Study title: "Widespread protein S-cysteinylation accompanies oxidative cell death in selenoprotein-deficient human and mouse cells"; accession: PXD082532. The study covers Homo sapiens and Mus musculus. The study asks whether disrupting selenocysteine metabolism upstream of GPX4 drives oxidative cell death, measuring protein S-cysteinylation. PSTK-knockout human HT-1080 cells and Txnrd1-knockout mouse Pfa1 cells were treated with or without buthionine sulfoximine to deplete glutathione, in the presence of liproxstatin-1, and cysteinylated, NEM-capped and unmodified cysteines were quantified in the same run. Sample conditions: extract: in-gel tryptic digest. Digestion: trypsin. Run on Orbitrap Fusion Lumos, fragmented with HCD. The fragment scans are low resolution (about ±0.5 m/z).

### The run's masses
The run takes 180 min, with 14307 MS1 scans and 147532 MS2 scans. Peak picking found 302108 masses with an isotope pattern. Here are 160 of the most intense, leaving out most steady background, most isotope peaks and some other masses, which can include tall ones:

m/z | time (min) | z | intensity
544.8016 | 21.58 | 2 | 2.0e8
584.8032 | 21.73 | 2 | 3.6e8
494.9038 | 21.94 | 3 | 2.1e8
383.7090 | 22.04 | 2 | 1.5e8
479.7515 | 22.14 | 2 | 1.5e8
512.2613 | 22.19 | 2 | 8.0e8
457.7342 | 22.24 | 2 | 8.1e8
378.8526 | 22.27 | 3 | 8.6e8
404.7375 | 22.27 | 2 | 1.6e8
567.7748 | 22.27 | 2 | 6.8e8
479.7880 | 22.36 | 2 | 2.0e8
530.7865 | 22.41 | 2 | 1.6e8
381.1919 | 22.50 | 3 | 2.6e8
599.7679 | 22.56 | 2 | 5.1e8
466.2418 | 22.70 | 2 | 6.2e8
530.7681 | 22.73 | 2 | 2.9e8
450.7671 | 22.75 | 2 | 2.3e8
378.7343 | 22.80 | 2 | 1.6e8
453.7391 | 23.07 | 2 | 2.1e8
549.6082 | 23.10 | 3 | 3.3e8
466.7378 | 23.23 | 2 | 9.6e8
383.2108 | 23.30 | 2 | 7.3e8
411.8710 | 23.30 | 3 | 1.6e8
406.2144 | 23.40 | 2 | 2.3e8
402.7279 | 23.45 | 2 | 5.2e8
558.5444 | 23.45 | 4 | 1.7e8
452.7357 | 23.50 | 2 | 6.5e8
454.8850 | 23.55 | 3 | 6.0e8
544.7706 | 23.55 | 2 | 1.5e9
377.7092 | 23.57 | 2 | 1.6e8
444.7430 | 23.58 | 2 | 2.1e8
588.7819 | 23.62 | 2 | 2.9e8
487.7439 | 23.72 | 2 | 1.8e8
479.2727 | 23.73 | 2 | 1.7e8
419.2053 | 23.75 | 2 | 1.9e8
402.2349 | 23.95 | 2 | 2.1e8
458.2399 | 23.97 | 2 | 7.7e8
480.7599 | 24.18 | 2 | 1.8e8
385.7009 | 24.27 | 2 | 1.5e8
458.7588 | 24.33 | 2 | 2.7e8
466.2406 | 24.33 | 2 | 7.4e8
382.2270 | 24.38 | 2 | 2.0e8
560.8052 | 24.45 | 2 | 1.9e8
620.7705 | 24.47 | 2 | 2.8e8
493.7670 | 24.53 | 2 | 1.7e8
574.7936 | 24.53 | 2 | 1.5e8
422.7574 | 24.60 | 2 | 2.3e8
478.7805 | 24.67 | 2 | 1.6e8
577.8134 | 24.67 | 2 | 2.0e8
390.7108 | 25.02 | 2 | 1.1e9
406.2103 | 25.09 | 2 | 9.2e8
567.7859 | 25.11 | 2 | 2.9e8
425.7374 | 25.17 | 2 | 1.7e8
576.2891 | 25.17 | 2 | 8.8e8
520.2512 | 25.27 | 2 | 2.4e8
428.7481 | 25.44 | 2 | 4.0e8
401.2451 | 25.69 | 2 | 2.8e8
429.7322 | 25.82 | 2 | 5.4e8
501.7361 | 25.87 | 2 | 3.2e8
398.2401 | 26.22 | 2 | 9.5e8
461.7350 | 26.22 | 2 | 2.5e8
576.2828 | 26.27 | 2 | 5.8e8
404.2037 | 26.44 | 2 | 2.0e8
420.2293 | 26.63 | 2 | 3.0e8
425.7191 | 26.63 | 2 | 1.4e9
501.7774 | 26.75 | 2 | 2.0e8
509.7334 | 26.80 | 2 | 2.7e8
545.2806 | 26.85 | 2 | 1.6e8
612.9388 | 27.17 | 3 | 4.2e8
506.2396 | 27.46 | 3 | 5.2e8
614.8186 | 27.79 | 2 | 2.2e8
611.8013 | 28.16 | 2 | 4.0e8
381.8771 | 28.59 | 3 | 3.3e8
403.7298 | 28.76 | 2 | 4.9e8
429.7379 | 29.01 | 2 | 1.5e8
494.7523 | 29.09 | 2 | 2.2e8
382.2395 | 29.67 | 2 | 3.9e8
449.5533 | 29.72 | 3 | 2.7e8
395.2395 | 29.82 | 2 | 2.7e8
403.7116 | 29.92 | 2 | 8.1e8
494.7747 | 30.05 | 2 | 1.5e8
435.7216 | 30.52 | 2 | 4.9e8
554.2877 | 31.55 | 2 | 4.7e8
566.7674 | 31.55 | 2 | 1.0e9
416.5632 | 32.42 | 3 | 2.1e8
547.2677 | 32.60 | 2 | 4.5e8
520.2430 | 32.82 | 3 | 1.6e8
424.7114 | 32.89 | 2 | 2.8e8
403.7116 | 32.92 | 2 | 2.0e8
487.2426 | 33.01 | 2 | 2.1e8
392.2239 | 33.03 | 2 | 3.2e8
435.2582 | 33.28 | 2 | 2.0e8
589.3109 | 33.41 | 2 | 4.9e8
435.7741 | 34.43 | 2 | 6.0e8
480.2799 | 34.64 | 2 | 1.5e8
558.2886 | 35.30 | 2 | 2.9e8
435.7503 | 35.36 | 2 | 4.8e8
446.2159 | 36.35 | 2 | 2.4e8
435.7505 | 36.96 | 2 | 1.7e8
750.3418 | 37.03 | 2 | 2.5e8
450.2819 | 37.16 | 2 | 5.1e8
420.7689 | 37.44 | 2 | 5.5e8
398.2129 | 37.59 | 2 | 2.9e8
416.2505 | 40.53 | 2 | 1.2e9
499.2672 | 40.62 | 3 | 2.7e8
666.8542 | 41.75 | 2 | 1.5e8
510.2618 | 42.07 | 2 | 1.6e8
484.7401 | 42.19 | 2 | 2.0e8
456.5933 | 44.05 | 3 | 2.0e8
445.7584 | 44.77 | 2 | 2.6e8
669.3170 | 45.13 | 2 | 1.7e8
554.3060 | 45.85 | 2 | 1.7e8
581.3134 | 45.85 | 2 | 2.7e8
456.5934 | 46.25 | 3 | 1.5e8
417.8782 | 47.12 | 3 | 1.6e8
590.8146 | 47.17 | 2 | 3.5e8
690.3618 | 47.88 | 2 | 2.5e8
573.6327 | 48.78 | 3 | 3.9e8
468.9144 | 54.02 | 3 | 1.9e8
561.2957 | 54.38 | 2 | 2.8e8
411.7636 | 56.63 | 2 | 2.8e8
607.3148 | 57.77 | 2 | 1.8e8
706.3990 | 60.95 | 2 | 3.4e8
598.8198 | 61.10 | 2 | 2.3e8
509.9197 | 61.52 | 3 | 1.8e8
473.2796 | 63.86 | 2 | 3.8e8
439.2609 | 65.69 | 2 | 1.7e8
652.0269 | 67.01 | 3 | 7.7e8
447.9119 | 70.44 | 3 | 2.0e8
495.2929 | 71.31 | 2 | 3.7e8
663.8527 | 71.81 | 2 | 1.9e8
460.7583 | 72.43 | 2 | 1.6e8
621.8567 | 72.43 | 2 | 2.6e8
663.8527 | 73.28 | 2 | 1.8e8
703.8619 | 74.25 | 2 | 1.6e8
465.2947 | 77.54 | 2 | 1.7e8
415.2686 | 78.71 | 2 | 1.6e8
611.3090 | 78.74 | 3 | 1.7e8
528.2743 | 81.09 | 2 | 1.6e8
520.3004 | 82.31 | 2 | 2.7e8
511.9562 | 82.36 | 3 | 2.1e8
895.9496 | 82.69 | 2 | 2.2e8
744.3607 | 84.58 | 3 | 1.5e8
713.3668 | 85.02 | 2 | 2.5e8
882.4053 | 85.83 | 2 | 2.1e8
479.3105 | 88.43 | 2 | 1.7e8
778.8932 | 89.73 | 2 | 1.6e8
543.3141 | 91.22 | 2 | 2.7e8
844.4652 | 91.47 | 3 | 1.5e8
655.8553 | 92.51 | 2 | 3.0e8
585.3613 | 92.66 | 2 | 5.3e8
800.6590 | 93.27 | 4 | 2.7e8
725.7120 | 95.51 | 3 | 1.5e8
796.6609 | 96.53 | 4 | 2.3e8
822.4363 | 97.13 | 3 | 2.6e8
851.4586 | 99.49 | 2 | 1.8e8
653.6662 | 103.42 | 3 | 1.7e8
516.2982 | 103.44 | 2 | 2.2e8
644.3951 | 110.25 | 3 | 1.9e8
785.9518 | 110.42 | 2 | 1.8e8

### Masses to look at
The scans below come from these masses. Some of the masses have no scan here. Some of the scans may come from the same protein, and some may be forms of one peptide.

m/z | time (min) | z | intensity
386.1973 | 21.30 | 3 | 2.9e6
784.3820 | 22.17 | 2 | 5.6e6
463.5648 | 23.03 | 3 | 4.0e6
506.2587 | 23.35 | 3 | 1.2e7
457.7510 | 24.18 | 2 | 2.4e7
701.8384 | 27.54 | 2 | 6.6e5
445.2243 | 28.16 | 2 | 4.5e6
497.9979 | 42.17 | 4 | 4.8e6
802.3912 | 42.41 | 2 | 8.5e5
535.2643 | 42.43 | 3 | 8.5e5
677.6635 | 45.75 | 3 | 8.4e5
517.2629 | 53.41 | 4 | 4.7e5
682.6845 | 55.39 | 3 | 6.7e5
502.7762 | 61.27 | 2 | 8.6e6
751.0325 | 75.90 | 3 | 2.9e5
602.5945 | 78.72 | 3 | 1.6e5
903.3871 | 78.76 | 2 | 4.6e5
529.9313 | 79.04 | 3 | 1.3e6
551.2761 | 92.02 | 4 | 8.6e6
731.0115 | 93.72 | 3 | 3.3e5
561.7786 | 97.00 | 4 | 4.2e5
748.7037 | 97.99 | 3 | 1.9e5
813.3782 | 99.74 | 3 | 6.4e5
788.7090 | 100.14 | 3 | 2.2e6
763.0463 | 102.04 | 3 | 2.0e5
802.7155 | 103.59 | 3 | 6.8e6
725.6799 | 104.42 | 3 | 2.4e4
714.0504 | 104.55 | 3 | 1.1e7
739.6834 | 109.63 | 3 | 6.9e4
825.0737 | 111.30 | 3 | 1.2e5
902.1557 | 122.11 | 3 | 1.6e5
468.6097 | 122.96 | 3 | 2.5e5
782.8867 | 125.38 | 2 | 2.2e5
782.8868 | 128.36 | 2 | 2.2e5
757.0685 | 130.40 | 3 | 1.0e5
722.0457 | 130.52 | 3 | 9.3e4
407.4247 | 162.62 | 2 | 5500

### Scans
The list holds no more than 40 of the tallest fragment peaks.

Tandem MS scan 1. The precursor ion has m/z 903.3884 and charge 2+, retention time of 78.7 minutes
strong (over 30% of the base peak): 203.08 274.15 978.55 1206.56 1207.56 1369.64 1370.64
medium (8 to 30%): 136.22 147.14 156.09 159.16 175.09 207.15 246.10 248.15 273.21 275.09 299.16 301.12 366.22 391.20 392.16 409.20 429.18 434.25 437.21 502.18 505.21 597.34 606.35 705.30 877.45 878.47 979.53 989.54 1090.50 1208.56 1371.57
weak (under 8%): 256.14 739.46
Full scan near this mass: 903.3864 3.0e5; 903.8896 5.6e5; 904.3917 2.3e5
Possible peptides:
1. SDAYYC[Nethylmaleimide]TGDVTAWTK	confident, 99%
Protein: Poly [ADP-ribose] polymerase 1 (PARP1, P09874, Homo sapiens)
Identified fragments: [(147.14, "y1 +K"), (248.15, "y2 +T"), (434.25, "y3 +W"), (505.21, "y4 +A"), (606.35, "y5 +T"), (705.30, "y6 +V"), (877.45, "y8 +GD"), (978.55, "y9 +T"), (1206.56, "y10 +C[Nethylmaleimide]"), (1369.64, "y11 +Y"), (203.08, "b2 +SD"), (274.15, "b3 +A"), (437.21, "b4 +Y"), (256.14, "b3-H2O"), (175.09, "a2"), (246.10, "a3"), (409.20, "a4"), (136.22, "imm(Y)"), (159.16, "imm(W)"), (878.47, "y8 M+1"), (979.53, "y9 M+1"), (1207.56, "y10 M+1"), (1370.64, "y11 M+1")]

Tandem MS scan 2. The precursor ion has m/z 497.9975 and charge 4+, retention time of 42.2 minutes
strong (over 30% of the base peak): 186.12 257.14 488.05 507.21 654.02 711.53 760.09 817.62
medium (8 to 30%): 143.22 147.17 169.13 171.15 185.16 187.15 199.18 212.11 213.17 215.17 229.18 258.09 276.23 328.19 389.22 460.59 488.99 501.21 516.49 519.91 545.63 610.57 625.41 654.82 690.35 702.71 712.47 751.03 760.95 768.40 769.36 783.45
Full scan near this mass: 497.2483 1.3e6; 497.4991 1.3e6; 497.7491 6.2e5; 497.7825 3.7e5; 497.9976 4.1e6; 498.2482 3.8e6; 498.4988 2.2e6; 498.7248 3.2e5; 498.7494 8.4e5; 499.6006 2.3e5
Possible peptides:
1. GGAAVDPDSGLEHSAHVLEK	confident, 99%
Protein: Poly [ADP-ribose] polymerase 1 (PARP1, P09874, Homo sapiens)
Identified fragments: [(147.17, "y1 +K"), (276.23, "y2 +E"), (389.22, "y3 +L"), (625.41, "y5 +HV"), (783.45, "y7 +SA"), (610.57, "y11^2"), (654.02, "y12^2 +S"), (711.53, "y13^2 +D"), (760.09, "y14^2 +P"), (507.21, "y14^3"), (817.62, "y15^2 +D"), (186.12, "b3 +GGA"), (257.14, "b4 +A"), (229.18, "a4"), (328.19, "a5")]

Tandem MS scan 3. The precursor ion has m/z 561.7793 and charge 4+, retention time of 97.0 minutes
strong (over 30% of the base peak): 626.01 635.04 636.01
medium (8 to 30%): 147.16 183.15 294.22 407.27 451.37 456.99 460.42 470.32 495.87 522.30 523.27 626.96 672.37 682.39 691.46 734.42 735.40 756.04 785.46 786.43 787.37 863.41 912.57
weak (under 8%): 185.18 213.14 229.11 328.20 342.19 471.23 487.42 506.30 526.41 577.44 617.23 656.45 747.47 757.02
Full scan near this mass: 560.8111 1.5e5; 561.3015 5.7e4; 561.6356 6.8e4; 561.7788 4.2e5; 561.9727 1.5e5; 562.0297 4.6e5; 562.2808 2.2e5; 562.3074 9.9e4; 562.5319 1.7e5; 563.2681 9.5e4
Possible peptides:
1. [Acetyl]-NTHATTHNAYDLEVIDIFK	likely, 65%
Protein: Poly [ADP-ribose] polymerase 1 (PARP1, P09874, Homo sapiens), if the peptide is right
Identified fragments: [(147.16, "y1 +K"), (294.22, "y2 +F"), (407.27, "y3 +I"), (522.30, "y4 +D"), (734.42, "y6 +VI"), (863.41, "y7 +E"), (526.41, "y13^3"), (460.42, "b8^2"), (495.87, "b9^2 +A"), (577.44, "b10^2 +Y"), (635.04, "b11^2 +D"), (691.46, "b12^2 +L"), (756.04, "b13^2 +E"), (626.01, "b11-H2O^2"), (682.39, "b12-H2O^2"), (523.27, "y4 M+1"), (735.40, "y6 M+1")]

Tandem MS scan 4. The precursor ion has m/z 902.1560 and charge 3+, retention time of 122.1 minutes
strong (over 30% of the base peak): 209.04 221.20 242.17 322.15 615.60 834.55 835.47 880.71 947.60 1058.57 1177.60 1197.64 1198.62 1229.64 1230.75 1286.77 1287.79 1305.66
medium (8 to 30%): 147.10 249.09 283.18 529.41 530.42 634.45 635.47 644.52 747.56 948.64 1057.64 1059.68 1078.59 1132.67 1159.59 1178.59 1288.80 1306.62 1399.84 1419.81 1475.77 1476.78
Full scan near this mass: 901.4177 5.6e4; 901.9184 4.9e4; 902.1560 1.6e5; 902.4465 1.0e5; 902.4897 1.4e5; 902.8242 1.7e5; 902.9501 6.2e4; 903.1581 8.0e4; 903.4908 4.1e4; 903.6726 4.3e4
Possible peptides:
1. TFPTHPYFSVQLGPGQLSLFNLLK	confident, 99%
Protein: TBC1 domain family member 4 (TBC1D4, O60343, Homo sapiens)
Identified fragments: [(147.10, "y1 +K"), (634.45, "y5"), (747.56, "y6 +L"), (834.55, "y7 +S"), (947.60, "y8 +L"), (1132.67, "y10 +GQ"), (1229.64, "y11 +P"), (615.60, "y11^2"), (1286.77, "y12 +G"), (1399.84, "y13 +L"), (249.09, "b2 +TF"), (1078.59, "b9"), (1177.60, "b10 +V"), (1305.66, "b11 +Q"), (1475.77, "b13 +LG"), (242.17, "y2-H2O"), (1057.64, "y9-H2O"), (1159.59, "b10-H2O"), (221.20, "a2"), (835.47, "y7 M+1"), (948.64, "y8 M+1"), (1178.59, "b10 M+1"), (1230.75, "y11 M+1"), (1287.79, "y12 M+1"), (1306.62, "b11 M+1"), (1476.78, "b13 M+1")]

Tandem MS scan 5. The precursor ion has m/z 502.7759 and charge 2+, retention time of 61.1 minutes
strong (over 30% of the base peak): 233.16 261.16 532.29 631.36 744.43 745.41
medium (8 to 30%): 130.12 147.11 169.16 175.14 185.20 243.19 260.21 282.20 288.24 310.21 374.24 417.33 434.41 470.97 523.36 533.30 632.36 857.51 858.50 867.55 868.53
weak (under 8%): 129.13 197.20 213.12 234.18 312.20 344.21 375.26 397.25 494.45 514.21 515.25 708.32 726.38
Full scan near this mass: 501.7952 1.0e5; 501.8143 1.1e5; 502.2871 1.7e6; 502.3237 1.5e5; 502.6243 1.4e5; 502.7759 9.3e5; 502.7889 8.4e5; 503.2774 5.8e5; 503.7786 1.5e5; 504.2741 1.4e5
Possible peptides:
1. M[Oxidation]LLVDELR	probable, 90%
Protein: ADP-ribosylation factor 4 (ARF4, P18085, Homo sapiens)
Identified fragments: [(175.14, "y1 +R"), (288.24, "y2 +L"), (417.33, "y3 +E"), (532.29, "y4 +D"), (631.36, "y5 +V"), (744.43, "y6 +L"), (857.51, "y7 +L"), (261.16, "b2 +M[Oxidation]L"), (374.24, "b3 +L"), (514.21, "y4-H2O"), (726.38, "y6-H2O"), (243.19, "b2-H2O"), (233.16, "a2"), (375.26, "b3 M+1"), (533.30, "y4 M+1"), (632.36, "y5 M+1"), (745.41, "y6 M+1"), (858.50, "y7 M+1")]

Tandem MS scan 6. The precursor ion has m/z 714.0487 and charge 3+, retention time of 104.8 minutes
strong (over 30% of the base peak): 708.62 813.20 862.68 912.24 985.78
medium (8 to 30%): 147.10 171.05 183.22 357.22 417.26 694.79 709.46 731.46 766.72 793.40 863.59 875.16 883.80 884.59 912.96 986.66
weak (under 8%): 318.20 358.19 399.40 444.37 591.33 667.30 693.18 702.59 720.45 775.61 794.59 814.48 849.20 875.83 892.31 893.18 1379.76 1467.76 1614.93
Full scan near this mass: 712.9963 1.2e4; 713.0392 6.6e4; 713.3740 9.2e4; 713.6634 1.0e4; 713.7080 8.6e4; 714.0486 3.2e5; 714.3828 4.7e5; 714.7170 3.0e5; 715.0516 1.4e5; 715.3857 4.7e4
Possible peptides:
1. [Acetyl]-KFVVYEVLREDEFSPLK	probable, 90%
Protein: UDP-N-acetylhexosamine pyrophosphorylase (UAP1, Q16222, Homo sapiens)
Identified fragments: [(147.10, "y1 +K"), (357.22, "y3 +PL"), (444.37, "y4 +S"), (591.33, "y5 +F"), (720.45, "y6 +E"), (667.30, "y11^2"), (731.46, "y12^2 +E"), (813.20, "y13^2 +Y"), (862.68, "y14^2 +V"), (912.24, "y15^2 +V"), (985.78, "y16^2 +F"), (171.05, "b1 +[Acetyl]-K"), (318.20, "b2 +F"), (417.26, "b3 +V"), (775.61, "b12^2"), (849.20, "b13^2 +F"), (892.31, "b14^2 +S"), (766.72, "b12-H2O^2 or b12-NH3^2"), (883.80, "b14-H2O^2 or b14-NH3^2"), (358.19, "y3 M+1")]

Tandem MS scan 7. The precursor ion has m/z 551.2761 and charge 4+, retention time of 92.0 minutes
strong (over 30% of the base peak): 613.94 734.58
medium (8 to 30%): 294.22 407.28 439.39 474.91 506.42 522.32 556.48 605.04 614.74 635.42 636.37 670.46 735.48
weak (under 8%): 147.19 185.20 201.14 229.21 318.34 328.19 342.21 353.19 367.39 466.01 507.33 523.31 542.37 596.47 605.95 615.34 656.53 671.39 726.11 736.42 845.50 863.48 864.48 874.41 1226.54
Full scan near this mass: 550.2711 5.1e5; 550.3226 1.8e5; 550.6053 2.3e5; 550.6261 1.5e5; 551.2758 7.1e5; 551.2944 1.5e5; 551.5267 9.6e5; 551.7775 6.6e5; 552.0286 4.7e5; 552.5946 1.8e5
Possible peptides:
1. NTHATTHNAYDLEVIDIFK	confident, 99%
Protein: Poly [ADP-ribose] polymerase 1 (PARP1, P09874, Homo sapiens)
Identified fragments: [(147.19, "y1 +K"), (294.22, "y2 +F"), (407.28, "y3 +I"), (522.32, "y4 +D"), (635.42, "y5 +I"), (318.34, "y5^2"), (734.58, "y6 +V"), (863.48, "y7 +E"), (353.19, "b3 +NTH"), (439.39, "b8^2"), (474.91, "b9^2 +A"), (556.48, "b10^2 +Y"), (1226.54, "b11 +D"), (613.94, "b11^2"), (670.46, "b12^2 +L"), (845.50, "y7-H2O"), (605.04, "b11-H2O^2"), (523.31, "y4 M+1"), (636.37, "y5 M+1"), (864.48, "y7 M+1")]

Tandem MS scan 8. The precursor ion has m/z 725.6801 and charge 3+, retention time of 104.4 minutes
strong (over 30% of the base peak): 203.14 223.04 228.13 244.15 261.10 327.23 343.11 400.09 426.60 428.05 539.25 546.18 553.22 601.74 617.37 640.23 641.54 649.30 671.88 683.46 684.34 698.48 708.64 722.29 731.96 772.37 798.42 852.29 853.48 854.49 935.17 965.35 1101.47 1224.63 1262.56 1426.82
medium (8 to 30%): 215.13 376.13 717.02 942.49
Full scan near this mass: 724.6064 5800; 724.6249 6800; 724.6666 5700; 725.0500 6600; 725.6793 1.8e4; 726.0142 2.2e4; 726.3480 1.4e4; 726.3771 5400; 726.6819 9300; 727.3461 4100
Possible peptides:
1. ENVIFFQQGM[Oxidation]LPAMSFDGK	probable, 90%
Protein: UDP-N-acetylhexosamine pyrophosphorylase (UAP1, Q16222, Homo sapiens)
Identified fragments: [(553.22, "y5"), (852.29, "y8 +PAM"), (965.35, "y9 +L"), (649.30, "y12^2 +QGM[Oxidation]"), (244.15, "b2 +EN"), (343.11, "b3 +V"), (376.13, "b6^2 +IFF"), (853.48, "y8 M+1")]

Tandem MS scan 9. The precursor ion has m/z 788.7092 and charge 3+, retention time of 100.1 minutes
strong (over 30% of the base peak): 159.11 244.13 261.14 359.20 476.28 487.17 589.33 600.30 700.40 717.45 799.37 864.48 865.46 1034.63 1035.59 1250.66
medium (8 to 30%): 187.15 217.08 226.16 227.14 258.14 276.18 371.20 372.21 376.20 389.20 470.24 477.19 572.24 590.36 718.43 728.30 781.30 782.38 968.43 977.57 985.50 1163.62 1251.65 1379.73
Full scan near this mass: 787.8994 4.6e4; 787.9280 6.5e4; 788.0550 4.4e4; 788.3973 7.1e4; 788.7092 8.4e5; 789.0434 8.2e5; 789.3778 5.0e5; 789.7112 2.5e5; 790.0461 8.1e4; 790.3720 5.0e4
Possible peptides:
1. DQDQLQAWESEGLFQISQNK	confident, 99%
Protein: UDP-N-acetylhexosamine pyrophosphorylase (UAP1, Q16222, Homo sapiens)
Identified fragments: [(261.14, "y2 +NK"), (389.20, "y3 +Q"), (476.28, "y4 +S"), (589.33, "y5 +I"), (717.45, "y6 +Q"), (864.48, "y7 +F"), (977.57, "y8 +L"), (1034.63, "y9 +G"), (1163.62, "y10 +E"), (1250.66, "y11 +S"), (1379.73, "y12 +E"), (244.13, "b2 +DQ"), (487.17, "b4 +DQ"), (600.30, "b5 +L"), (728.30, "b6 +Q"), (799.37, "b7 +A"), (985.50, "b8 +W"), (371.20, "y3-H2O"), (372.21, "y3-NH3"), (226.16, "b2-H2O"), (227.14, "b2-NH3"), (470.24, "b4-NH3"), (781.30, "b7-H2O"), (968.43, "b8-NH3"), (359.20, "b3 or y6^2"), (572.24, "a5 or y5-NH3"), (700.40, "y6-NH3 or a6"), (159.11, "imm(W)"), (477.19, "y4 M+1"), (590.36, "y5 M+1"), (718.43, "y6 M+1"), (865.46, "y7 M+1"), (1035.59, "y9 M+1"), (1251.65, "y11 M+1")]

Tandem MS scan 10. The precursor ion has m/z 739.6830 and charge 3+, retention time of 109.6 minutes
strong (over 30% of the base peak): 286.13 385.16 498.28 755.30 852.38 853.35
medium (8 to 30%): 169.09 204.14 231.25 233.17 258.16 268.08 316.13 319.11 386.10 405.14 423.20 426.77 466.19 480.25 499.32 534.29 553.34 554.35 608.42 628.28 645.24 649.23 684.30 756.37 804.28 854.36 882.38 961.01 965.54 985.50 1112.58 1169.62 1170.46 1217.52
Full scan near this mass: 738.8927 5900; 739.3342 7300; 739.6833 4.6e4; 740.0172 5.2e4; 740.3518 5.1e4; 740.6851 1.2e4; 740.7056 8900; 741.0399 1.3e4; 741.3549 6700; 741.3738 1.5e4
Compared with scan 8, this peptide measures about 42.01 Da heavier. Shared peaks include that scan's y8, y9 and y12^2. Moved by the same mass: that scan's b2 to 286.13, b3 to 385.16.
Possible peptides:
1. [Acetyl]-ENVIFFQQGM[Oxidation]LPAMSFDGK	probable, 85%
Protein: UDP-N-acetylhexosamine pyrophosphorylase (UAP1, Q16222, Homo sapiens)
Identified fragments: [(204.14, "y2 +GK"), (319.11, "y3 +D"), (466.19, "y4 +F"), (684.30, "y6 +MS"), (755.30, "y7 +A"), (852.38, "y8 +P"), (426.77, "y8^2"), (965.54, "y9 +L"), (1112.58, "y10 +M[Oxidation]"), (1169.62, "y11 +G"), (649.23, "y12^2 +Q"), (286.13, "b2 +[Acetyl]-EN"), (385.16, "b3 +V"), (498.28, "b4 +I"), (645.24, "b5 +F"), (268.08, "b2-H2O"), (480.25, "b4-H2O"), (628.28, "b5-NH3"), (258.16, "a2"), (553.34, "y5 or b9^2"), (386.10, "b3 M+1"), (499.32, "b4 M+1"), (756.37, "y7 M+1"), (853.35, "y8 M+1"), (1170.46, "y11 M+1")]

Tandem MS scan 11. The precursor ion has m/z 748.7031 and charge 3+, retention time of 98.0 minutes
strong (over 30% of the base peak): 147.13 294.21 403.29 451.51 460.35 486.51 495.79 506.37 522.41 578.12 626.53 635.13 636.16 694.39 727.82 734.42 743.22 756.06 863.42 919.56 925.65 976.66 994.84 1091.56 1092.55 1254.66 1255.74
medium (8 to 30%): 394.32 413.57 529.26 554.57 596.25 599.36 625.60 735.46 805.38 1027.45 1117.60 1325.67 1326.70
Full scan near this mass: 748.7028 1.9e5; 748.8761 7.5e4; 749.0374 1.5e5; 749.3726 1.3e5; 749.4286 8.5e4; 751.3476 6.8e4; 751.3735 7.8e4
Possible peptides:
1. [Acetyl]-NTHATTHNAYDLEVIDIFK	unlikely, 30%
Protein: Poly [ADP-ribose] polymerase 1 (PARP1, P09874, Homo sapiens), if the peptide is right
Identified fragments: [(147.13, "y1 +K"), (294.21, "y2 +F"), (522.41, "y4 +DI"), (734.42, "y6 +VI"), (863.42, "y7 +E"), (976.66, "y8 +L"), (1091.56, "y9 +D"), (1254.66, "y10 +Y"), (1325.67, "y11 +A"), (925.65, "y16^2"), (403.29, "b7^2"), (460.35, "b8^2 +N"), (495.79, "b9^2 +A"), (756.06, "b13^2"), (394.32, "b7-H2O^2"), (625.60, "b11-H2O^2"), (635.13, "b11^2 or y5"), (805.38, "b7 or b14^2"), (919.56, "b16^2 or b8"), (1092.55, "y9 M+1"), (1255.74, "y10 M+1"), (1326.70, "y11 M+1")]

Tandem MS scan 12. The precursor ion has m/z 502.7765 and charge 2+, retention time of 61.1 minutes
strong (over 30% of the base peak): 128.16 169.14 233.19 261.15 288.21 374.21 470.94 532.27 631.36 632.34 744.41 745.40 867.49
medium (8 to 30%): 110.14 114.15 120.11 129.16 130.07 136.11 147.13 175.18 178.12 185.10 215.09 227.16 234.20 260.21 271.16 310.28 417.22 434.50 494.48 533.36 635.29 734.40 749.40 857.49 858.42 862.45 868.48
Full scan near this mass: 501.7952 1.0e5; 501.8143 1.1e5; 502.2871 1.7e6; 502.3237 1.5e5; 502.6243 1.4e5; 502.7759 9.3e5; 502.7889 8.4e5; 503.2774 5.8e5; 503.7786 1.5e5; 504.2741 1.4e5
The same precursor as scan 5 and at about the same time. Recurring here: scan 5's b3, y1, y2, y3, y4, y5, y6 and y7.
Possible peptides:
1. M[Oxidation]LLVDELR	probable, 90%
Protein: ADP-ribosylation factor 4 (ARF4, P18085, Homo sapiens)
Identified fragments: [(175.18, "y1 +R"), (288.21, "y2 +L"), (417.22, "y3 +E"), (532.27, "y4 +D"), (631.36, "y5 +V"), (744.41, "y6 +L"), (857.49, "y7 +L"), (261.15, "b2 +M[Oxidation]L"), (374.21, "b3 +L"), (271.16, "y2-NH3"), (120.11, "a1"), (233.19, "a2"), (632.34, "y5 M+1"), (745.40, "y6 M+1")]

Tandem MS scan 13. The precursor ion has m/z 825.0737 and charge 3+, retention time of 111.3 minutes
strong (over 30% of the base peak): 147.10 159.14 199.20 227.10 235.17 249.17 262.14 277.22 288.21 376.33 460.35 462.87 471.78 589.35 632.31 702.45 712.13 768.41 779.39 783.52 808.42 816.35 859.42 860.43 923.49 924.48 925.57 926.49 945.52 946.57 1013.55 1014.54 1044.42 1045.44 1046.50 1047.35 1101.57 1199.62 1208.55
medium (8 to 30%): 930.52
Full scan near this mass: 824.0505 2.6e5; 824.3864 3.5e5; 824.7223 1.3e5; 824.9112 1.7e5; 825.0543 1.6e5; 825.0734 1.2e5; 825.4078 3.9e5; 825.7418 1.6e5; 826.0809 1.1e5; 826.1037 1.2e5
Possible peptides: no confident match

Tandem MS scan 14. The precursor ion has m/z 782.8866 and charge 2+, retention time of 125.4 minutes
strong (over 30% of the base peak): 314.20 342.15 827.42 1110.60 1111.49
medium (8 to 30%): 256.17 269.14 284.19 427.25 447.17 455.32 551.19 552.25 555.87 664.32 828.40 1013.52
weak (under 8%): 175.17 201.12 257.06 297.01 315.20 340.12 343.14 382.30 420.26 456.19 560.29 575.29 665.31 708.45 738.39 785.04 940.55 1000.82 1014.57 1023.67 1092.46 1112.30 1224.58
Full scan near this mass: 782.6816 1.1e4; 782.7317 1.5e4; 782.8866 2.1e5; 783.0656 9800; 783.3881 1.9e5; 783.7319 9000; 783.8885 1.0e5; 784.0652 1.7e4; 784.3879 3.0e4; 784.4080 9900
Possible peptides:
1. C[Nethylmaleimide]IIPWYIMTSGR	confident, 99%
Protein: UDP-N-acetylhexosamine pyrophosphorylase (UAP1, Q16222, Homo sapiens)
Identified fragments: [(175.17, "y1 +R"), (420.26, "y4 +TSG"), (551.19, "y5 +M"), (664.32, "y6 +I"), (827.42, "y7 +Y"), (1013.52, "y8 +W"), (1110.60, "y9 +P"), (555.87, "y9^2"), (342.15, "b2 +C[Nethylmaleimide]I"), (455.32, "b3 +I"), (738.39, "b5 +PW"), (1014.57, "b7 +YI"), (1092.46, "y9-H2O"), (201.12, "a1"), (314.20, "a2"), (427.25, "a3"), (456.19, "b3 M+1"), (665.31, "y6 M+1"), (828.40, "y7 M+1"), (1111.49, "y9 M+1")]

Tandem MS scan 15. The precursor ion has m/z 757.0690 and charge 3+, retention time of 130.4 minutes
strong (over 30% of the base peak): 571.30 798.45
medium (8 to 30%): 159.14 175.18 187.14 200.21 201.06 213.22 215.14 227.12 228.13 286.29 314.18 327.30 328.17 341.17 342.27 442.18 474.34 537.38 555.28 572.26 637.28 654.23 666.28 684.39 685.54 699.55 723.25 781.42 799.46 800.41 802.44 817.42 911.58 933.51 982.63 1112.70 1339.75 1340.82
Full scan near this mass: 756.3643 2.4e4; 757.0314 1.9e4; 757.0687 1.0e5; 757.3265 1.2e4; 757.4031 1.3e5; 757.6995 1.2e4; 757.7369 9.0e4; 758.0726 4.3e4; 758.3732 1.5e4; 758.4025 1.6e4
Possible peptides:
1. DVLNLVYLC[Nethylmaleimide]EALNLPEVAR	confident, 99%
Protein: UDP-glucose 6-dehydrogenase (UGDH, O60701, Homo sapiens)
Identified fragments: [(175.18, "y1 +R"), (474.34, "y4 +EVA"), (571.30, "y5 +P"), (286.29, "y5^2"), (684.39, "y6 +L"), (798.45, "y7 +N"), (911.58, "y8 +L"), (982.63, "y9 +A"), (1339.75, "y11 +C[Nethylmaleimide]E"), (215.14, "b2 +DV"), (442.18, "b4 +LN"), (555.28, "b5 +L"), (654.23, "b6 +V"), (817.42, "b7 +Y"), (228.13, "y2-H2O"), (327.30, "y3-H2O"), (781.42, "y7-NH3"), (537.38, "b5-H2O"), (637.28, "b6-NH3"), (187.14, "a2"), (572.26, "y5 M+1"), (1340.82, "y11 M+1")]

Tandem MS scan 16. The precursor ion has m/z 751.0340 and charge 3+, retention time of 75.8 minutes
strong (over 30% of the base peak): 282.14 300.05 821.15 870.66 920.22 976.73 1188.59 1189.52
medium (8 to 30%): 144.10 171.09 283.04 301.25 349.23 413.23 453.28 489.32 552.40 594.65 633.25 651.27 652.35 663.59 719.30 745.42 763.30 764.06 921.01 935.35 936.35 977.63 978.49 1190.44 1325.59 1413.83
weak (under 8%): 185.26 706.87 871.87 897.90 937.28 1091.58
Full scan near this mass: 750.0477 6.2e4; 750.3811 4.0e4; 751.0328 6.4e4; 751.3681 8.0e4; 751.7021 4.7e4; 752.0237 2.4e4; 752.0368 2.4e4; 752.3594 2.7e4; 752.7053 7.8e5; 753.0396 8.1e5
Possible peptides:
1. [Acetyl]-EQIVVDLSHPGVSEDDQVSR	likely, 80%
Protein: UDP-glucose 6-dehydrogenase (UGDH, O60701, Homo sapiens), if the peptide is right
Identified fragments: [(489.32, "y4"), (719.30, "y6 +DD"), (935.35, "y8 +SE"), (1091.58, "y10 +GV"), (1188.59, "y11 +P"), (594.65, "y11^2"), (1325.59, "y12 +H"), (663.59, "y12^2"), (706.87, "y13^2 +S"), (763.30, "y14^2 +L"), (821.15, "y15^2 +D"), (870.66, "y16^2 +V"), (920.22, "y17^2 +V"), (976.73, "y18^2 +I"), (651.27, "y18^3"), (300.05, "b2 +[Acetyl]-EQ"), (413.23, "b3 +I"), (282.14, "b2-H2O"), (144.10, "a1"), (936.35, "y8 M+1"), (1189.52, "y11 M+1")]

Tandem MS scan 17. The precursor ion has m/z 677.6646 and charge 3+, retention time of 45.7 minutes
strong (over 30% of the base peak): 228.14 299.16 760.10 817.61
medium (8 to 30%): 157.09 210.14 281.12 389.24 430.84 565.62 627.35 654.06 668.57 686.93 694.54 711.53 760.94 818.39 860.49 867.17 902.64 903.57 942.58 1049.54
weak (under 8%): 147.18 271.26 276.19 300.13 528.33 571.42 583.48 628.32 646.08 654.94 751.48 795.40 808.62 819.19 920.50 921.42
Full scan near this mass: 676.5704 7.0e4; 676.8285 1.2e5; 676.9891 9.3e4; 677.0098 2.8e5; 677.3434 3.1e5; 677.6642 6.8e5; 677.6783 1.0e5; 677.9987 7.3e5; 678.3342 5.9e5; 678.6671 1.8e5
Relative to scan 2, this peptide measures about 42.01 Da heavier. Shared peaks include that scan's y1, y2, y3, y12^2, y13^2, y14^2 and y15^2. Moved by the same mass: that scan's b3 to 228.14, b4 to 299.16.
Possible peptides:
1. [Acetyl]-GGAAVDPDSGLEHSAHVLEK	likely, 80%
Protein: Poly [ADP-ribose] polymerase 1 (PARP1, P09874, Homo sapiens), if the peptide is right
Identified fragments: [(147.18, "y1 +K"), (276.19, "y2 +E"), (389.24, "y3 +L"), (920.50, "y8"), (1049.54, "y9 +E"), (654.06, "y12^2 +SGL"), (711.53, "y13^2 +D"), (760.10, "y14^2 +P"), (817.61, "y15^2 +D"), (867.17, "y16^2 +V"), (902.64, "y17^2 +A"), (157.09, "b2 +[Acetyl]-GG"), (228.14, "b3 +A"), (299.16, "b4 +A"), (668.57, "b14^2"), (808.62, "y15-H2O^2"), (210.14, "b3-H2O"), (281.12, "b4-H2O")]

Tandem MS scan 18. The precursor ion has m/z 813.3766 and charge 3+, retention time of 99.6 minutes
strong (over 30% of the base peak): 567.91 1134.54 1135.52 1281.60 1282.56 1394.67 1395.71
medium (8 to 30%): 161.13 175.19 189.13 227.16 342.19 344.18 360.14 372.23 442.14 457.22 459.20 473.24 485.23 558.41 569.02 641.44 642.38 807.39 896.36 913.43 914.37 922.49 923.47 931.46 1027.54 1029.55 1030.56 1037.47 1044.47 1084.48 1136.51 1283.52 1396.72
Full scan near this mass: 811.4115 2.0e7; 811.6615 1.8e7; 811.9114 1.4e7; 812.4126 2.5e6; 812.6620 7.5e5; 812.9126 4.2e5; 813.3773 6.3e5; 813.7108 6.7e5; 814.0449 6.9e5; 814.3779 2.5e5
Possible peptides:
1. TSGNVEDDLIIFPDDC[Nethylmaleimide]EFKR	confident, 99%
Protein: Proteasomal ubiquitin receptor ADRM1 (ADRM1, Q16186, Homo sapiens)
Identified fragments: [(175.19, "y1 +R"), (807.39, "y5"), (922.49, "y6 +D"), (1037.47, "y7 +D"), (1134.54, "y8 +P"), (567.91, "y8^2"), (1281.60, "y9 +F"), (641.44, "y9^2"), (1394.67, "y10 +I"), (189.13, "b2 +TS"), (360.14, "b4 +GN"), (459.20, "b5 +V"), (931.46, "b9"), (1044.47, "b10 +I"), (342.19, "b4-H2O"), (442.14, "b5-NH3"), (913.43, "b9-H2O"), (914.37, "b9-NH3"), (1027.54, "b10-NH3"), (161.13, "a2"), (923.47, "y6 M+1"), (1135.52, "y8 M+1"), (1282.56, "y9 M+1"), (1395.71, "y10 M+1")]

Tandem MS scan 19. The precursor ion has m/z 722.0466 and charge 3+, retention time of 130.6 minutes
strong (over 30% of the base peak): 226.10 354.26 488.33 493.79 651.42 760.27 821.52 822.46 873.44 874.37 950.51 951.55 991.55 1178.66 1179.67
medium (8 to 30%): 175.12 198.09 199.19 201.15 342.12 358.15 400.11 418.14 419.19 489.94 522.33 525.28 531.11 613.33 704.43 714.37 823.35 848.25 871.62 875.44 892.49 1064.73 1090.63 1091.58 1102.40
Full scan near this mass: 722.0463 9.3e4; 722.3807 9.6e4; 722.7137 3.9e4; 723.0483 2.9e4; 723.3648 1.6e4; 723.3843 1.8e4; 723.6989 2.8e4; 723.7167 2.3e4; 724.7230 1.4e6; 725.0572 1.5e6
Possible peptides:
1. [Acetyl]-VEM[Oxidation]LDNLLDIEVAYSLLR	probable, 85%
Protein: Poly [ADP-ribose] polymerase 1 (PARP1, P09874, Homo sapiens)
Identified fragments: [(175.12, "y1 +R"), (201.15, "y3^2 +LL"), (488.33, "y4 +S"), (651.42, "y5 +Y"), (821.52, "y7 +VA"), (950.51, "y8 +E"), (1178.66, "y10 +DI"), (418.14, "b3 +[Acetyl]-VEM[Oxidation]"), (531.11, "b4 +L"), (873.44, "b7 +DNL"), (493.79, "b8^2 +L"), (704.43, "y6-H2O"), (400.11, "b3-H2O"), (760.27, "b6 or y13^2"), (822.46, "y7 M+1"), (874.37, "b7 M+1"), (1179.67, "y10 M+1")]

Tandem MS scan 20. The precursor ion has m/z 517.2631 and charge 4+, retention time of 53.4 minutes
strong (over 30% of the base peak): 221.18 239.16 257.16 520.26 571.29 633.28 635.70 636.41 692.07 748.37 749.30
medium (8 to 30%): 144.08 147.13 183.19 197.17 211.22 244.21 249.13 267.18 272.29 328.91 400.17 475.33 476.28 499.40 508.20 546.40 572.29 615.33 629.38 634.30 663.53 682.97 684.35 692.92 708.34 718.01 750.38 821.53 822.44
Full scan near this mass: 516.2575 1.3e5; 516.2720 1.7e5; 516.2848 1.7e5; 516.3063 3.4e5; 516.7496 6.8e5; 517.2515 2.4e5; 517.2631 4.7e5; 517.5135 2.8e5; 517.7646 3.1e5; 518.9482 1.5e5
Possible peptides:
1. [Acetyl]-NREELGFRPEYSASQLK	likely, 70%
Protein: Poly [ADP-ribose] polymerase 1 (PARP1, P09874, Homo sapiens), if the peptide is right
Identified fragments: [(147.13, "y1 +K"), (475.33, "y4 +SQL"), (546.40, "y5 +A"), (633.28, "y6 +S"), (663.53, "y11^2"), (692.07, "y12^2 +G"), (748.37, "y13^2 +L"), (499.40, "y13^3"), (684.35, "b5"), (635.70, "b10^2"), (615.33, "y6-H2O"), (682.97, "y12-H2O^2"), (708.34, "b11-H2O^2"), (571.29, "b4 or b9^2"), (634.30, "y6 M+1")]

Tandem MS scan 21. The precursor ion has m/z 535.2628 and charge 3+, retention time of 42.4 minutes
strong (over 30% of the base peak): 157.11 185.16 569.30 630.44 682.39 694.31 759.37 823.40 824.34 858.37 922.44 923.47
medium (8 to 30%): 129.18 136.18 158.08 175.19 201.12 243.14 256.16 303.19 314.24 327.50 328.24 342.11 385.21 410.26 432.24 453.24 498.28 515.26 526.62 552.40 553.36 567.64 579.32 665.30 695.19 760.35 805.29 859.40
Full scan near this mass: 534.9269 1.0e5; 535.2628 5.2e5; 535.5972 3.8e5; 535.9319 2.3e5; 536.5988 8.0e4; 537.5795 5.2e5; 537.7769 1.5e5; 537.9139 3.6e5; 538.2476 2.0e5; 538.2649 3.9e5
Possible peptides:
1. ALAAQNIVEDM[Oxidation]EQR	confident, 99%
Protein: UDP-N-acetylhexosamine pyrophosphorylase (UAP1, Q16222, Homo sapiens)
Identified fragments: [(175.19, "y1 +R"), (303.19, "y2 +Q"), (432.24, "y3 +E"), (579.32, "y4 +M[Oxidation]"), (694.31, "y5 +D"), (823.40, "y6 +E"), (922.44, "y7 +V"), (185.16, "b2 +AL"), (256.16, "b3 +A"), (569.30, "b6 +AQN"), (682.39, "b7 +I"), (342.11, "b7^2"), (805.29, "y6-H2O"), (630.44, "y10-H2O^2"), (552.40, "b6-NH3"), (157.11, "a2 or y1-H2O"), (695.19, "y5 M+1"), (824.34, "y6 M+1"), (923.47, "y7 M+1")]

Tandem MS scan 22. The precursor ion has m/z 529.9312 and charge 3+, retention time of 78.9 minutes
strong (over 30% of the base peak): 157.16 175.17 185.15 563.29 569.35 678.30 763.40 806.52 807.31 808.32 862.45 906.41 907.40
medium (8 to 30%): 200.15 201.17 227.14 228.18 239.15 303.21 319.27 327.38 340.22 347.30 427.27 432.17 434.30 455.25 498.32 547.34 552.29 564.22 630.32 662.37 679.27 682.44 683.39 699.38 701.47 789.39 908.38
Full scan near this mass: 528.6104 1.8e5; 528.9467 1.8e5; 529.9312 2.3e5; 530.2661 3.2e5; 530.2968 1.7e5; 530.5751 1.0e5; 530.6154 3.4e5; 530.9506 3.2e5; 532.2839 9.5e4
Relative to scan 21, this peptide measures about 15.99 Da lighter. Recurring here: scan 21's b2, b6, b7, y1, y2 and y3. Moved by the same mass: that scan's y4 to 563.29, y5 to 678.30, y6 to 807.31, y7 to 906.41.
Possible peptides:
1. ALAAQNIVEDMEQR	confident, 99%
Protein: UDP-N-acetylhexosamine pyrophosphorylase (UAP1, Q16222, Homo sapiens)
Identified fragments: [(175.17, "y1 +R"), (303.21, "y2 +Q"), (432.17, "y3 +E"), (563.29, "y4 +M"), (678.30, "y5 +D"), (807.31, "y6 +E"), (906.41, "y7 +V"), (185.15, "b2 +AL"), (455.25, "b5 +AAQ"), (569.35, "b6 +N"), (682.44, "b7 +I"), (789.39, "y6-H2O"), (552.29, "b6-NH3"), (228.18, "a3"), (427.27, "a5"), (157.16, "a2 or y1-H2O"), (564.22, "y4 M+1"), (679.27, "y5 M+1"), (808.32, "y6 M+1"), (907.40, "y7 M+1")]

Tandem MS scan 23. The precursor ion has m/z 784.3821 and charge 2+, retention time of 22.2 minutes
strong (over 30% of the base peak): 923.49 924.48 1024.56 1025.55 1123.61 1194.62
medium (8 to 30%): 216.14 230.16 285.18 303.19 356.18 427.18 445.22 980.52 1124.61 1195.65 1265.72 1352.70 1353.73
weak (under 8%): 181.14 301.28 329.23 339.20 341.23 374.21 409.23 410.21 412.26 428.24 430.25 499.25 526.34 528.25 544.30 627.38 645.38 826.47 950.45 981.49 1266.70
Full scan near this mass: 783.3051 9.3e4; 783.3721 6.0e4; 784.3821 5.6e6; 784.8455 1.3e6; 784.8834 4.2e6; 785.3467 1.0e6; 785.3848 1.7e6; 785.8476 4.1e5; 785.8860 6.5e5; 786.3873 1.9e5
Possible peptides:
1. SQSAAVTPSSTTSSTR	probable, 90%
Protein: Proteasomal ubiquitin receptor ADRM1 (ADRM1, Q16186, Homo sapiens)
Identified fragments: [(826.47, "y8"), (923.49, "y9 +P"), (1024.56, "y10 +T"), (1123.61, "y11 +V"), (1194.62, "y12 +A"), (1265.72, "y13 +A"), (1352.70, "y14 +S"), (216.14, "b2 +SQ"), (303.19, "b3 +S"), (374.21, "b4 +A"), (445.22, "b5 +A"), (544.30, "b6 +V"), (645.38, "b7 +T"), (285.18, "b3-H2O"), (356.18, "b4-H2O"), (427.18, "b5-H2O"), (526.34, "b6-H2O"), (627.38, "b7-H2O"), (924.48, "y9 M+1"), (1025.55, "y10 M+1"), (1124.61, "y11 M+1"), (1195.65, "y12 M+1"), (1266.70, "y13 M+1"), (1353.73, "y14 M+1")]

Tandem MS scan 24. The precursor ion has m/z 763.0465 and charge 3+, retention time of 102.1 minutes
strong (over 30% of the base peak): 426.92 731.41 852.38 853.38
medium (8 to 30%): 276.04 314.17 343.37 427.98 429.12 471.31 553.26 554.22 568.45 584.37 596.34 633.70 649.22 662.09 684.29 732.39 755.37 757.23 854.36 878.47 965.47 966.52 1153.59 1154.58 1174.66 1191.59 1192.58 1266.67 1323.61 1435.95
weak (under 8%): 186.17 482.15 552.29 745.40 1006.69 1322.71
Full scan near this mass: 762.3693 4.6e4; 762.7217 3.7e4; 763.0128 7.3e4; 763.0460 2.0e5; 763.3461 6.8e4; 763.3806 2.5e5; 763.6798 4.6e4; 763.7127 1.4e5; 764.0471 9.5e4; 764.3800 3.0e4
Relative to scan 8, this peptide measures about 112.10 Da heavier. The peaks in common include that scan's y5, y8 and y9.
Possible peptides:
1. KENVIFFQQGMLPAMSFDGK	confident, 99%
Protein: UDP-N-acetylhexosamine pyrophosphorylase (UAP1, Q16222, Homo sapiens)
Identified fragments: [(553.26, "y5"), (684.29, "y6 +M"), (755.37, "y7 +A"), (852.38, "y8 +P"), (426.92, "y8^2"), (965.47, "y9 +L"), (1153.59, "y11 +GM"), (471.31, "b4"), (584.37, "b5 +I"), (731.41, "b6 +F"), (878.47, "b7 +F"), (1191.59, "b10 +QQG"), (596.34, "b10^2"), (1322.71, "b11 +M"), (662.09, "b11^2"), (186.17, "y2-H2O"), (757.23, "p-H2O^3"), (732.39, "b6 M+1"), (853.38, "y8 M+1"), (966.52, "y9 M+1"), (1192.58, "b10 M+1")]

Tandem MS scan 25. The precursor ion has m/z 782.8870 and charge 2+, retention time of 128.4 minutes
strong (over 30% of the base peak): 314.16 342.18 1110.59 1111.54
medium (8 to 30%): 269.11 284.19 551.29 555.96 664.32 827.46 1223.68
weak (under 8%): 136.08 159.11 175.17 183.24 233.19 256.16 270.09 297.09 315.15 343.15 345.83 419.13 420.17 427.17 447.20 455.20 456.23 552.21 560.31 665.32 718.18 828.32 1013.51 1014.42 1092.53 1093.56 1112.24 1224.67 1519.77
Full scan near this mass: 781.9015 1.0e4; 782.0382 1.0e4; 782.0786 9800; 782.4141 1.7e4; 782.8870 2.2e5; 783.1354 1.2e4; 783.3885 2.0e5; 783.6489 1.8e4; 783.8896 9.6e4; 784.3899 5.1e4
The same precursor as scan 14, but 3 min later. Recurring here: scan 14's y1, y4, y5, y6, y7, y8, y9 and y9^2.
Possible peptides:
1. C[Nethylmaleimide]IIPWYIMTSGR	confident, 99%
Protein: UDP-N-acetylhexosamine pyrophosphorylase (UAP1, Q16222, Homo sapiens)
Identified fragments: [(175.17, "y1 +R"), (420.17, "y4 +TSG"), (551.29, "y5 +M"), (664.32, "y6 +I"), (827.46, "y7 +Y"), (1013.51, "y8 +W"), (1110.59, "y9 +P"), (555.96, "y9^2"), (1223.68, "y10 +I"), (342.18, "b2 +C[Nethylmaleimide]I"), (455.20, "b3 +I"), (1092.53, "y9-H2O"), (1093.56, "y9-NH3"), (314.16, "a2"), (427.17, "a3"), (136.08, "imm(Y)"), (159.11, "imm(W)"), (456.23, "b3 M+1"), (665.32, "y6 M+1"), (828.32, "y7 M+1"), (1111.54, "y9 M+1"), (1224.67, "y10 M+1")]

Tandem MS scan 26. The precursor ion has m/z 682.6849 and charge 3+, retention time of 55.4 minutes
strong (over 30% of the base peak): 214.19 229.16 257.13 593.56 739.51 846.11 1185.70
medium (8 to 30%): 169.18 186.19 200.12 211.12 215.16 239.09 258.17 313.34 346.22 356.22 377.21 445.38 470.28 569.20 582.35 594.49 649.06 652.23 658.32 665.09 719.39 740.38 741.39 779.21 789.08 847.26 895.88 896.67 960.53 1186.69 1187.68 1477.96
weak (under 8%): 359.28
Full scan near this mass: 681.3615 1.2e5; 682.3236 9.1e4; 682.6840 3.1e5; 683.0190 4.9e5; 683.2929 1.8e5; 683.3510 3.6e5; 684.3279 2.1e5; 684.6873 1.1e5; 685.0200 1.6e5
Possible peptides:
1. [Acetyl]-DVVNVYEPQLQHHVAQK	likely, 75%
Protein: UDP-N-acetylhexosamine pyrophosphorylase (UAP1, Q16222, Homo sapiens), if the peptide is right
Identified fragments: [(346.22, "y3 +AQK"), (445.38, "y4 +V"), (582.35, "y5 +H"), (719.39, "y6 +H"), (960.53, "y8 +LQ"), (1185.70, "y10 +PQ"), (593.56, "y10^2"), (658.32, "y11^2 +E"), (739.51, "y12^2 +Y"), (789.08, "y13^2 +V"), (846.11, "y14^2 +N"), (895.88, "y15^2 +V"), (257.13, "b2 +[Acetyl]-DV"), (356.22, "b3 +V"), (470.28, "b4 +N"), (569.20, "b5 +V"), (649.06, "y11-H2O^2"), (239.09, "b2-H2O"), (229.16, "a2"), (1186.69, "y10 M+1")]

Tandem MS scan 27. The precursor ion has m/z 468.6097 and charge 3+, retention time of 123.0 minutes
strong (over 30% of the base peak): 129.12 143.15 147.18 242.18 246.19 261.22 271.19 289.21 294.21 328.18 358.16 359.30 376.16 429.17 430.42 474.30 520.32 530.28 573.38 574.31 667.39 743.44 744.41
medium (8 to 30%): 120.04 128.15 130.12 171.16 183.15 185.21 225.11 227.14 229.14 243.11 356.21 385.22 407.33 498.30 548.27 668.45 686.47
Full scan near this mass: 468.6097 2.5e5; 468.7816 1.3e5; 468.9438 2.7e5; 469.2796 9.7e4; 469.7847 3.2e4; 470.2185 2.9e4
Possible peptides:
1. [Acetyl]-VFSATLGLVDIVK	probable, 90%
Protein: Poly [ADP-ribose] polymerase 1 (PARP1, P09874, Homo sapiens)
Identified fragments: [(147.18, "y1 +K"), (246.19, "y2 +V"), (359.30, "y3 +I"), (474.30, "y4 +D"), (573.38, "y5 +V"), (686.47, "y6 +L"), (743.44, "y7 +G"), (289.21, "b2 +[Acetyl]-VF"), (376.16, "b3 +S"), (548.27, "b5 +AT"), (129.12, "y1-H2O"), (229.14, "y2-NH3"), (271.19, "b2-H2O"), (358.16, "b3-H2O"), (530.28, "b5-H2O"), (407.33, "b8-H2O^2"), (261.22, "a2"), (429.17, "y8^2 or b4-H2O"), (120.04, "imm(F)"), (744.41, "y7 M+1")]

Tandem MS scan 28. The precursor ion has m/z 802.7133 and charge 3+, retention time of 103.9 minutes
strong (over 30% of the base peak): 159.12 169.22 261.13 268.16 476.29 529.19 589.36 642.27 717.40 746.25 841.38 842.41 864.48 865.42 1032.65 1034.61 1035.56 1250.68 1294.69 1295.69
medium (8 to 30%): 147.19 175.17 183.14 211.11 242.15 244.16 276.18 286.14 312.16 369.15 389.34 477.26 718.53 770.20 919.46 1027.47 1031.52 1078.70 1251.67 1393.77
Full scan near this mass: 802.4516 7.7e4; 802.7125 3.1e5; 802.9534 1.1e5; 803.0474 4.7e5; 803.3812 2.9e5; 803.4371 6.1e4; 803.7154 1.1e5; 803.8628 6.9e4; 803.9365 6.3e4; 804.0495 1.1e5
Against scan 9, this peptide measures about 42.01 Da heavier. The peaks in common include scan 9's y2, y3, y4, y5, y6, y7, y9 and y11. Moved by the same mass: scan 9's b2 to 286.14, b4 to 529.19, b5 to 642.27, b6 to 770.20, b7 to 841.38.
Possible peptides:
1. [Acetyl]-DQDQLQAWESEGLFQISQNK	likely, 75%
Protein: UDP-N-acetylhexosamine pyrophosphorylase (UAP1, Q16222, Homo sapiens), if the peptide is right
Identified fragments: [(147.19, "y1 +K"), (261.13, "y2 +N"), (389.34, "y3 +Q"), (476.29, "y4 +S"), (589.36, "y5 +I"), (717.40, "y6 +Q"), (864.48, "y7 +F"), (1034.61, "y9 +GL"), (1250.68, "y11 +SE"), (286.14, "b2 +[Acetyl]-DQ"), (529.19, "b4 +DQ"), (642.27, "b5 +L"), (770.20, "b6 +Q"), (841.38, "b7 +A"), (1027.47, "b8 +W"), (244.16, "y2-NH3"), (268.16, "b2-H2O"), (159.12, "imm(W)"), (477.26, "y4 M+1"), (842.41, "b7 M+1"), (865.42, "y7 M+1"), (1035.56, "y9 M+1"), (1251.67, "y11 M+1")]

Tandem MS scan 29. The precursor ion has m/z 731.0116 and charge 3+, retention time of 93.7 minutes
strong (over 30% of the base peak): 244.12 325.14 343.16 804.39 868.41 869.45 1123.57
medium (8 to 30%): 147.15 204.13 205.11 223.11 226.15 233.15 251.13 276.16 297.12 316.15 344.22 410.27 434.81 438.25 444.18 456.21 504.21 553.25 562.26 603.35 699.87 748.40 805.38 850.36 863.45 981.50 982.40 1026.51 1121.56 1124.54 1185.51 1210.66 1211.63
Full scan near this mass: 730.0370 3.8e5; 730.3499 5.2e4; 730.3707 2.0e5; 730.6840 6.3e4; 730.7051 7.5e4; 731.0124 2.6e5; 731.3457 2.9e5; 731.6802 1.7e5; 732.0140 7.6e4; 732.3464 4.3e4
Relative to scan 8, this peptide measures about 15.99 Da heavier. The peaks in common include that scan's b2, b3 and y5. Shifted by that mass: scan 8's y8 to 868.41, y9 to 981.50.
Possible peptides:
1. ENVIFFQQGM[Oxidation]LPAM[Oxidation]SFDGK	confident, 99%
Protein: UDP-N-acetylhexosamine pyrophosphorylase (UAP1, Q16222, Homo sapiens)
Identified fragments: [(147.15, "y1 +K"), (204.13, "y2 +G"), (553.25, "y5 +SFD"), (868.41, "y8 +PAM[Oxidation]"), (434.81, "y8^2"), (981.50, "y9 +L"), (1185.51, "y11 +GM[Oxidation]"), (244.12, "b2 +EN"), (343.16, "b3 +V"), (456.21, "b4 +I"), (603.35, "b5 +F"), (1210.66, "b10"), (863.45, "b15^2"), (850.36, "y8-H2O"), (226.15, "b2-H2O"), (325.14, "b3-H2O"), (438.25, "b4-H2O"), (869.45, "y8 M+1"), (982.40, "y9 M+1"), (1211.63, "b10 M+1")]

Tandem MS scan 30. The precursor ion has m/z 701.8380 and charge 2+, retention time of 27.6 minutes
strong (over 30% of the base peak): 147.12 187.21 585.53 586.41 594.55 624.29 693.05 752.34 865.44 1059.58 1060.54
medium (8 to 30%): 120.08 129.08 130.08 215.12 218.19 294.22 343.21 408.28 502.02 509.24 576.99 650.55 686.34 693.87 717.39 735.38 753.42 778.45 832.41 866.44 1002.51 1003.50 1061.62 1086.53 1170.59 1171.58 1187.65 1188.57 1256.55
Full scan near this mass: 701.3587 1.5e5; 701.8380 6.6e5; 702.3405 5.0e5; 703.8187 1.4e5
Possible peptides: no peptide assigned

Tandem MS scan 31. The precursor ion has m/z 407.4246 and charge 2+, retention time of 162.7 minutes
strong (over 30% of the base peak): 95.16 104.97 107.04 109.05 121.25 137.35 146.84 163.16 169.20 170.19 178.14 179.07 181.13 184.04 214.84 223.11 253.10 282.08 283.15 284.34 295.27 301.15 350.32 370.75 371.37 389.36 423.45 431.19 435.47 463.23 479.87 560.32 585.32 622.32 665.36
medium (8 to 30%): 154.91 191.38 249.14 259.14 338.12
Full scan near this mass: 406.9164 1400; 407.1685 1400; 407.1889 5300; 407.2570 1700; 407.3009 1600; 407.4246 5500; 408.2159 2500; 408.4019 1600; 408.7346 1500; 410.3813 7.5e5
Possible peptides: unassigned

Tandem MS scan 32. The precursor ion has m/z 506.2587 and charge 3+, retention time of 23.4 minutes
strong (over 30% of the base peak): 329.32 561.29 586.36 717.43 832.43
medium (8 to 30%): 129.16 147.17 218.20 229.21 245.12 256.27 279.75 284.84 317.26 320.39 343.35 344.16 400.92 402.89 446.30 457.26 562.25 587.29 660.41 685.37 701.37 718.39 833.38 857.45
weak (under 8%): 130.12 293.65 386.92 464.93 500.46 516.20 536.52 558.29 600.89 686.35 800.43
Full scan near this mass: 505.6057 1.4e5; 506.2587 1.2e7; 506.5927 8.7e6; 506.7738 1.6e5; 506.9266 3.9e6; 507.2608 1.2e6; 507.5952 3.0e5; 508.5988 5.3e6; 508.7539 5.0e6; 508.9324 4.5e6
Possible peptides:
1. RKGDEVDGVDEVAK	confident, 99%
Protein: Poly [ADP-ribose] polymerase 1 (PARP1, P09874, Homo sapiens)
Identified fragments: [(147.17, "y1 +K"), (218.20, "y2 +A"), (317.26, "y3 +V"), (446.30, "y4 +E"), (561.29, "y5 +D"), (660.41, "y6 +V"), (717.43, "y7 +G"), (832.43, "y8 +D"), (457.26, "b4"), (229.21, "b4^2"), (586.36, "b5 +E"), (293.65, "b5^2"), (685.37, "b6 +V"), (343.35, "b6^2"), (800.43, "b7 +D"), (400.92, "b7^2"), (857.45, "b8 +G"), (536.52, "b10^2 +VD"), (600.89, "b11^2 +E"), (558.29, "a5"), (129.16, "a1 or y1-H2O"), (500.46, "p-H2O^3"), (562.25, "y5 M+1"), (587.29, "b5 M+1"), (718.39, "y7 M+1"), (833.38, "y8 M+1")]

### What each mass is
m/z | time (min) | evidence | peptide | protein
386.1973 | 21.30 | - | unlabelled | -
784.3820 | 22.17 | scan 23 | SQSAAVTPSSTTSSTR | ADRM1
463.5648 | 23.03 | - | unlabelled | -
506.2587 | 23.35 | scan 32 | RKGDEVDGVDEVAK | PARP1
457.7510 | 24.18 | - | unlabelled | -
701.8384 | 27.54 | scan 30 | unlabelled | -
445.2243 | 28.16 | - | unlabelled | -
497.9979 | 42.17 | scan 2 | GGAAVDPDSGLEHSAHVLEK | PARP1
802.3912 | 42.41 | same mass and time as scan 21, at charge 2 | ALAAQNIVEDM[Oxidation]EQR | UAP1
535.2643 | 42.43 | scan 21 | ALAAQNIVEDM[Oxidation]EQR | UAP1
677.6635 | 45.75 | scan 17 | [Acetyl]-GGAAVDPDSGLEHSAHVLEK (uncertain) | PARP1, if the peptide is right
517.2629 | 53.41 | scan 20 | [Acetyl]-NREELGFRPEYSASQLK (uncertain) | PARP1, if the peptide is right
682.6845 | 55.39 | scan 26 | [Acetyl]-DVVNVYEPQLQHHVAQK (uncertain) | UAP1, if the peptide is right
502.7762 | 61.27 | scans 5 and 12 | M[Oxidation]LLVDELR | ARF4
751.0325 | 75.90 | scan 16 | [Acetyl]-EQIVVDLSHPGVSEDDQVSR (uncertain) | UGDH, if the peptide is right
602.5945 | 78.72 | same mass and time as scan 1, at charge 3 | SDAYYC[Nethylmaleimide]TGDVTAWTK | PARP1
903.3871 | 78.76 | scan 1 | SDAYYC[Nethylmaleimide]TGDVTAWTK | PARP1
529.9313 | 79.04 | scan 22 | ALAAQNIVEDMEQR | UAP1
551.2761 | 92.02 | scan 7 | NTHATTHNAYDLEVIDIFK | PARP1
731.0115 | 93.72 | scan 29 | ENVIFFQQGM[Oxidation]LPAM[Oxidation]SFDGK | UAP1
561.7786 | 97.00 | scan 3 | [Acetyl]-NTHATTHNAYDLEVIDIFK (uncertain) | PARP1, if the peptide is right
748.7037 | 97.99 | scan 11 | [Acetyl]-NTHATTHNAYDLEVIDIFK (only a guess) | PARP1, if the peptide is right
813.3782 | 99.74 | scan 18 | TSGNVEDDLIIFPDDC[Nethylmaleimide]EFKR | ADRM1
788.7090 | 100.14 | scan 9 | DQDQLQAWESEGLFQISQNK | UAP1
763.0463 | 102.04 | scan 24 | KENVIFFQQGMLPAMSFDGK | UAP1
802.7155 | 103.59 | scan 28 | [Acetyl]-DQDQLQAWESEGLFQISQNK (uncertain) | UAP1, if the peptide is right
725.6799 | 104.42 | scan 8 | ENVIFFQQGM[Oxidation]LPAMSFDGK | UAP1
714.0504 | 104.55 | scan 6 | [Acetyl]-KFVVYEVLREDEFSPLK | UAP1
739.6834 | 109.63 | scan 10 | [Acetyl]-ENVIFFQQGM[Oxidation]LPAMSFDGK | UAP1
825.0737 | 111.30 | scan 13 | unlabelled | -
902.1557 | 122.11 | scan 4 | TFPTHPYFSVQLGPGQLSLFNLLK | TBC1D4
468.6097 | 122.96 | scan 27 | [Acetyl]-VFSATLGLVDIVK | PARP1
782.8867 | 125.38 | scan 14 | C[Nethylmaleimide]IIPWYIMTSGR | UAP1
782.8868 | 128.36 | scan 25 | C[Nethylmaleimide]IIPWYIMTSGR | UAP1
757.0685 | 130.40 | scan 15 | DVLNLVYLC[Nethylmaleimide]EALNLPEVAR | UGDH
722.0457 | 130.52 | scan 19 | [Acetyl]-VEM[Oxidation]LDNLLDIEVAYSLLR | PARP1
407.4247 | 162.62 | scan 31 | unlabelled | -

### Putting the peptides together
- Scans 1, 2, 7, 19, 27 and 32: 6 peptides of Poly [ADP-ribose] polymerase 1 (PARP1, P09874, Homo sapiens). These scans cover residues 208-221, 306-320, 529-548, 552-564, 762-779 and 820-838 of its 1014 residues. Scans 3, 11, 17 and 20 may belong here too.
- Scans 6, 8, 9, 10, 14, 21, 22, 24, 25 and 29: 6 peptides of UDP-N-acetylhexosamine pyrophosphorylase (UAP1, Q16222, Homo sapiens). These scans cover residues 83-102, 158-169, 188-207, 229-242 and 391-407 of its 522 residues. Scans 26 and 28 may belong here too.
- Scans 18 and 23: 2 peptides of Proteasomal ubiquitin receptor ADRM1 (ADRM1, Q16186, Homo sapiens). These scans cover residues 65-84 and 211-226 of its 407 residues.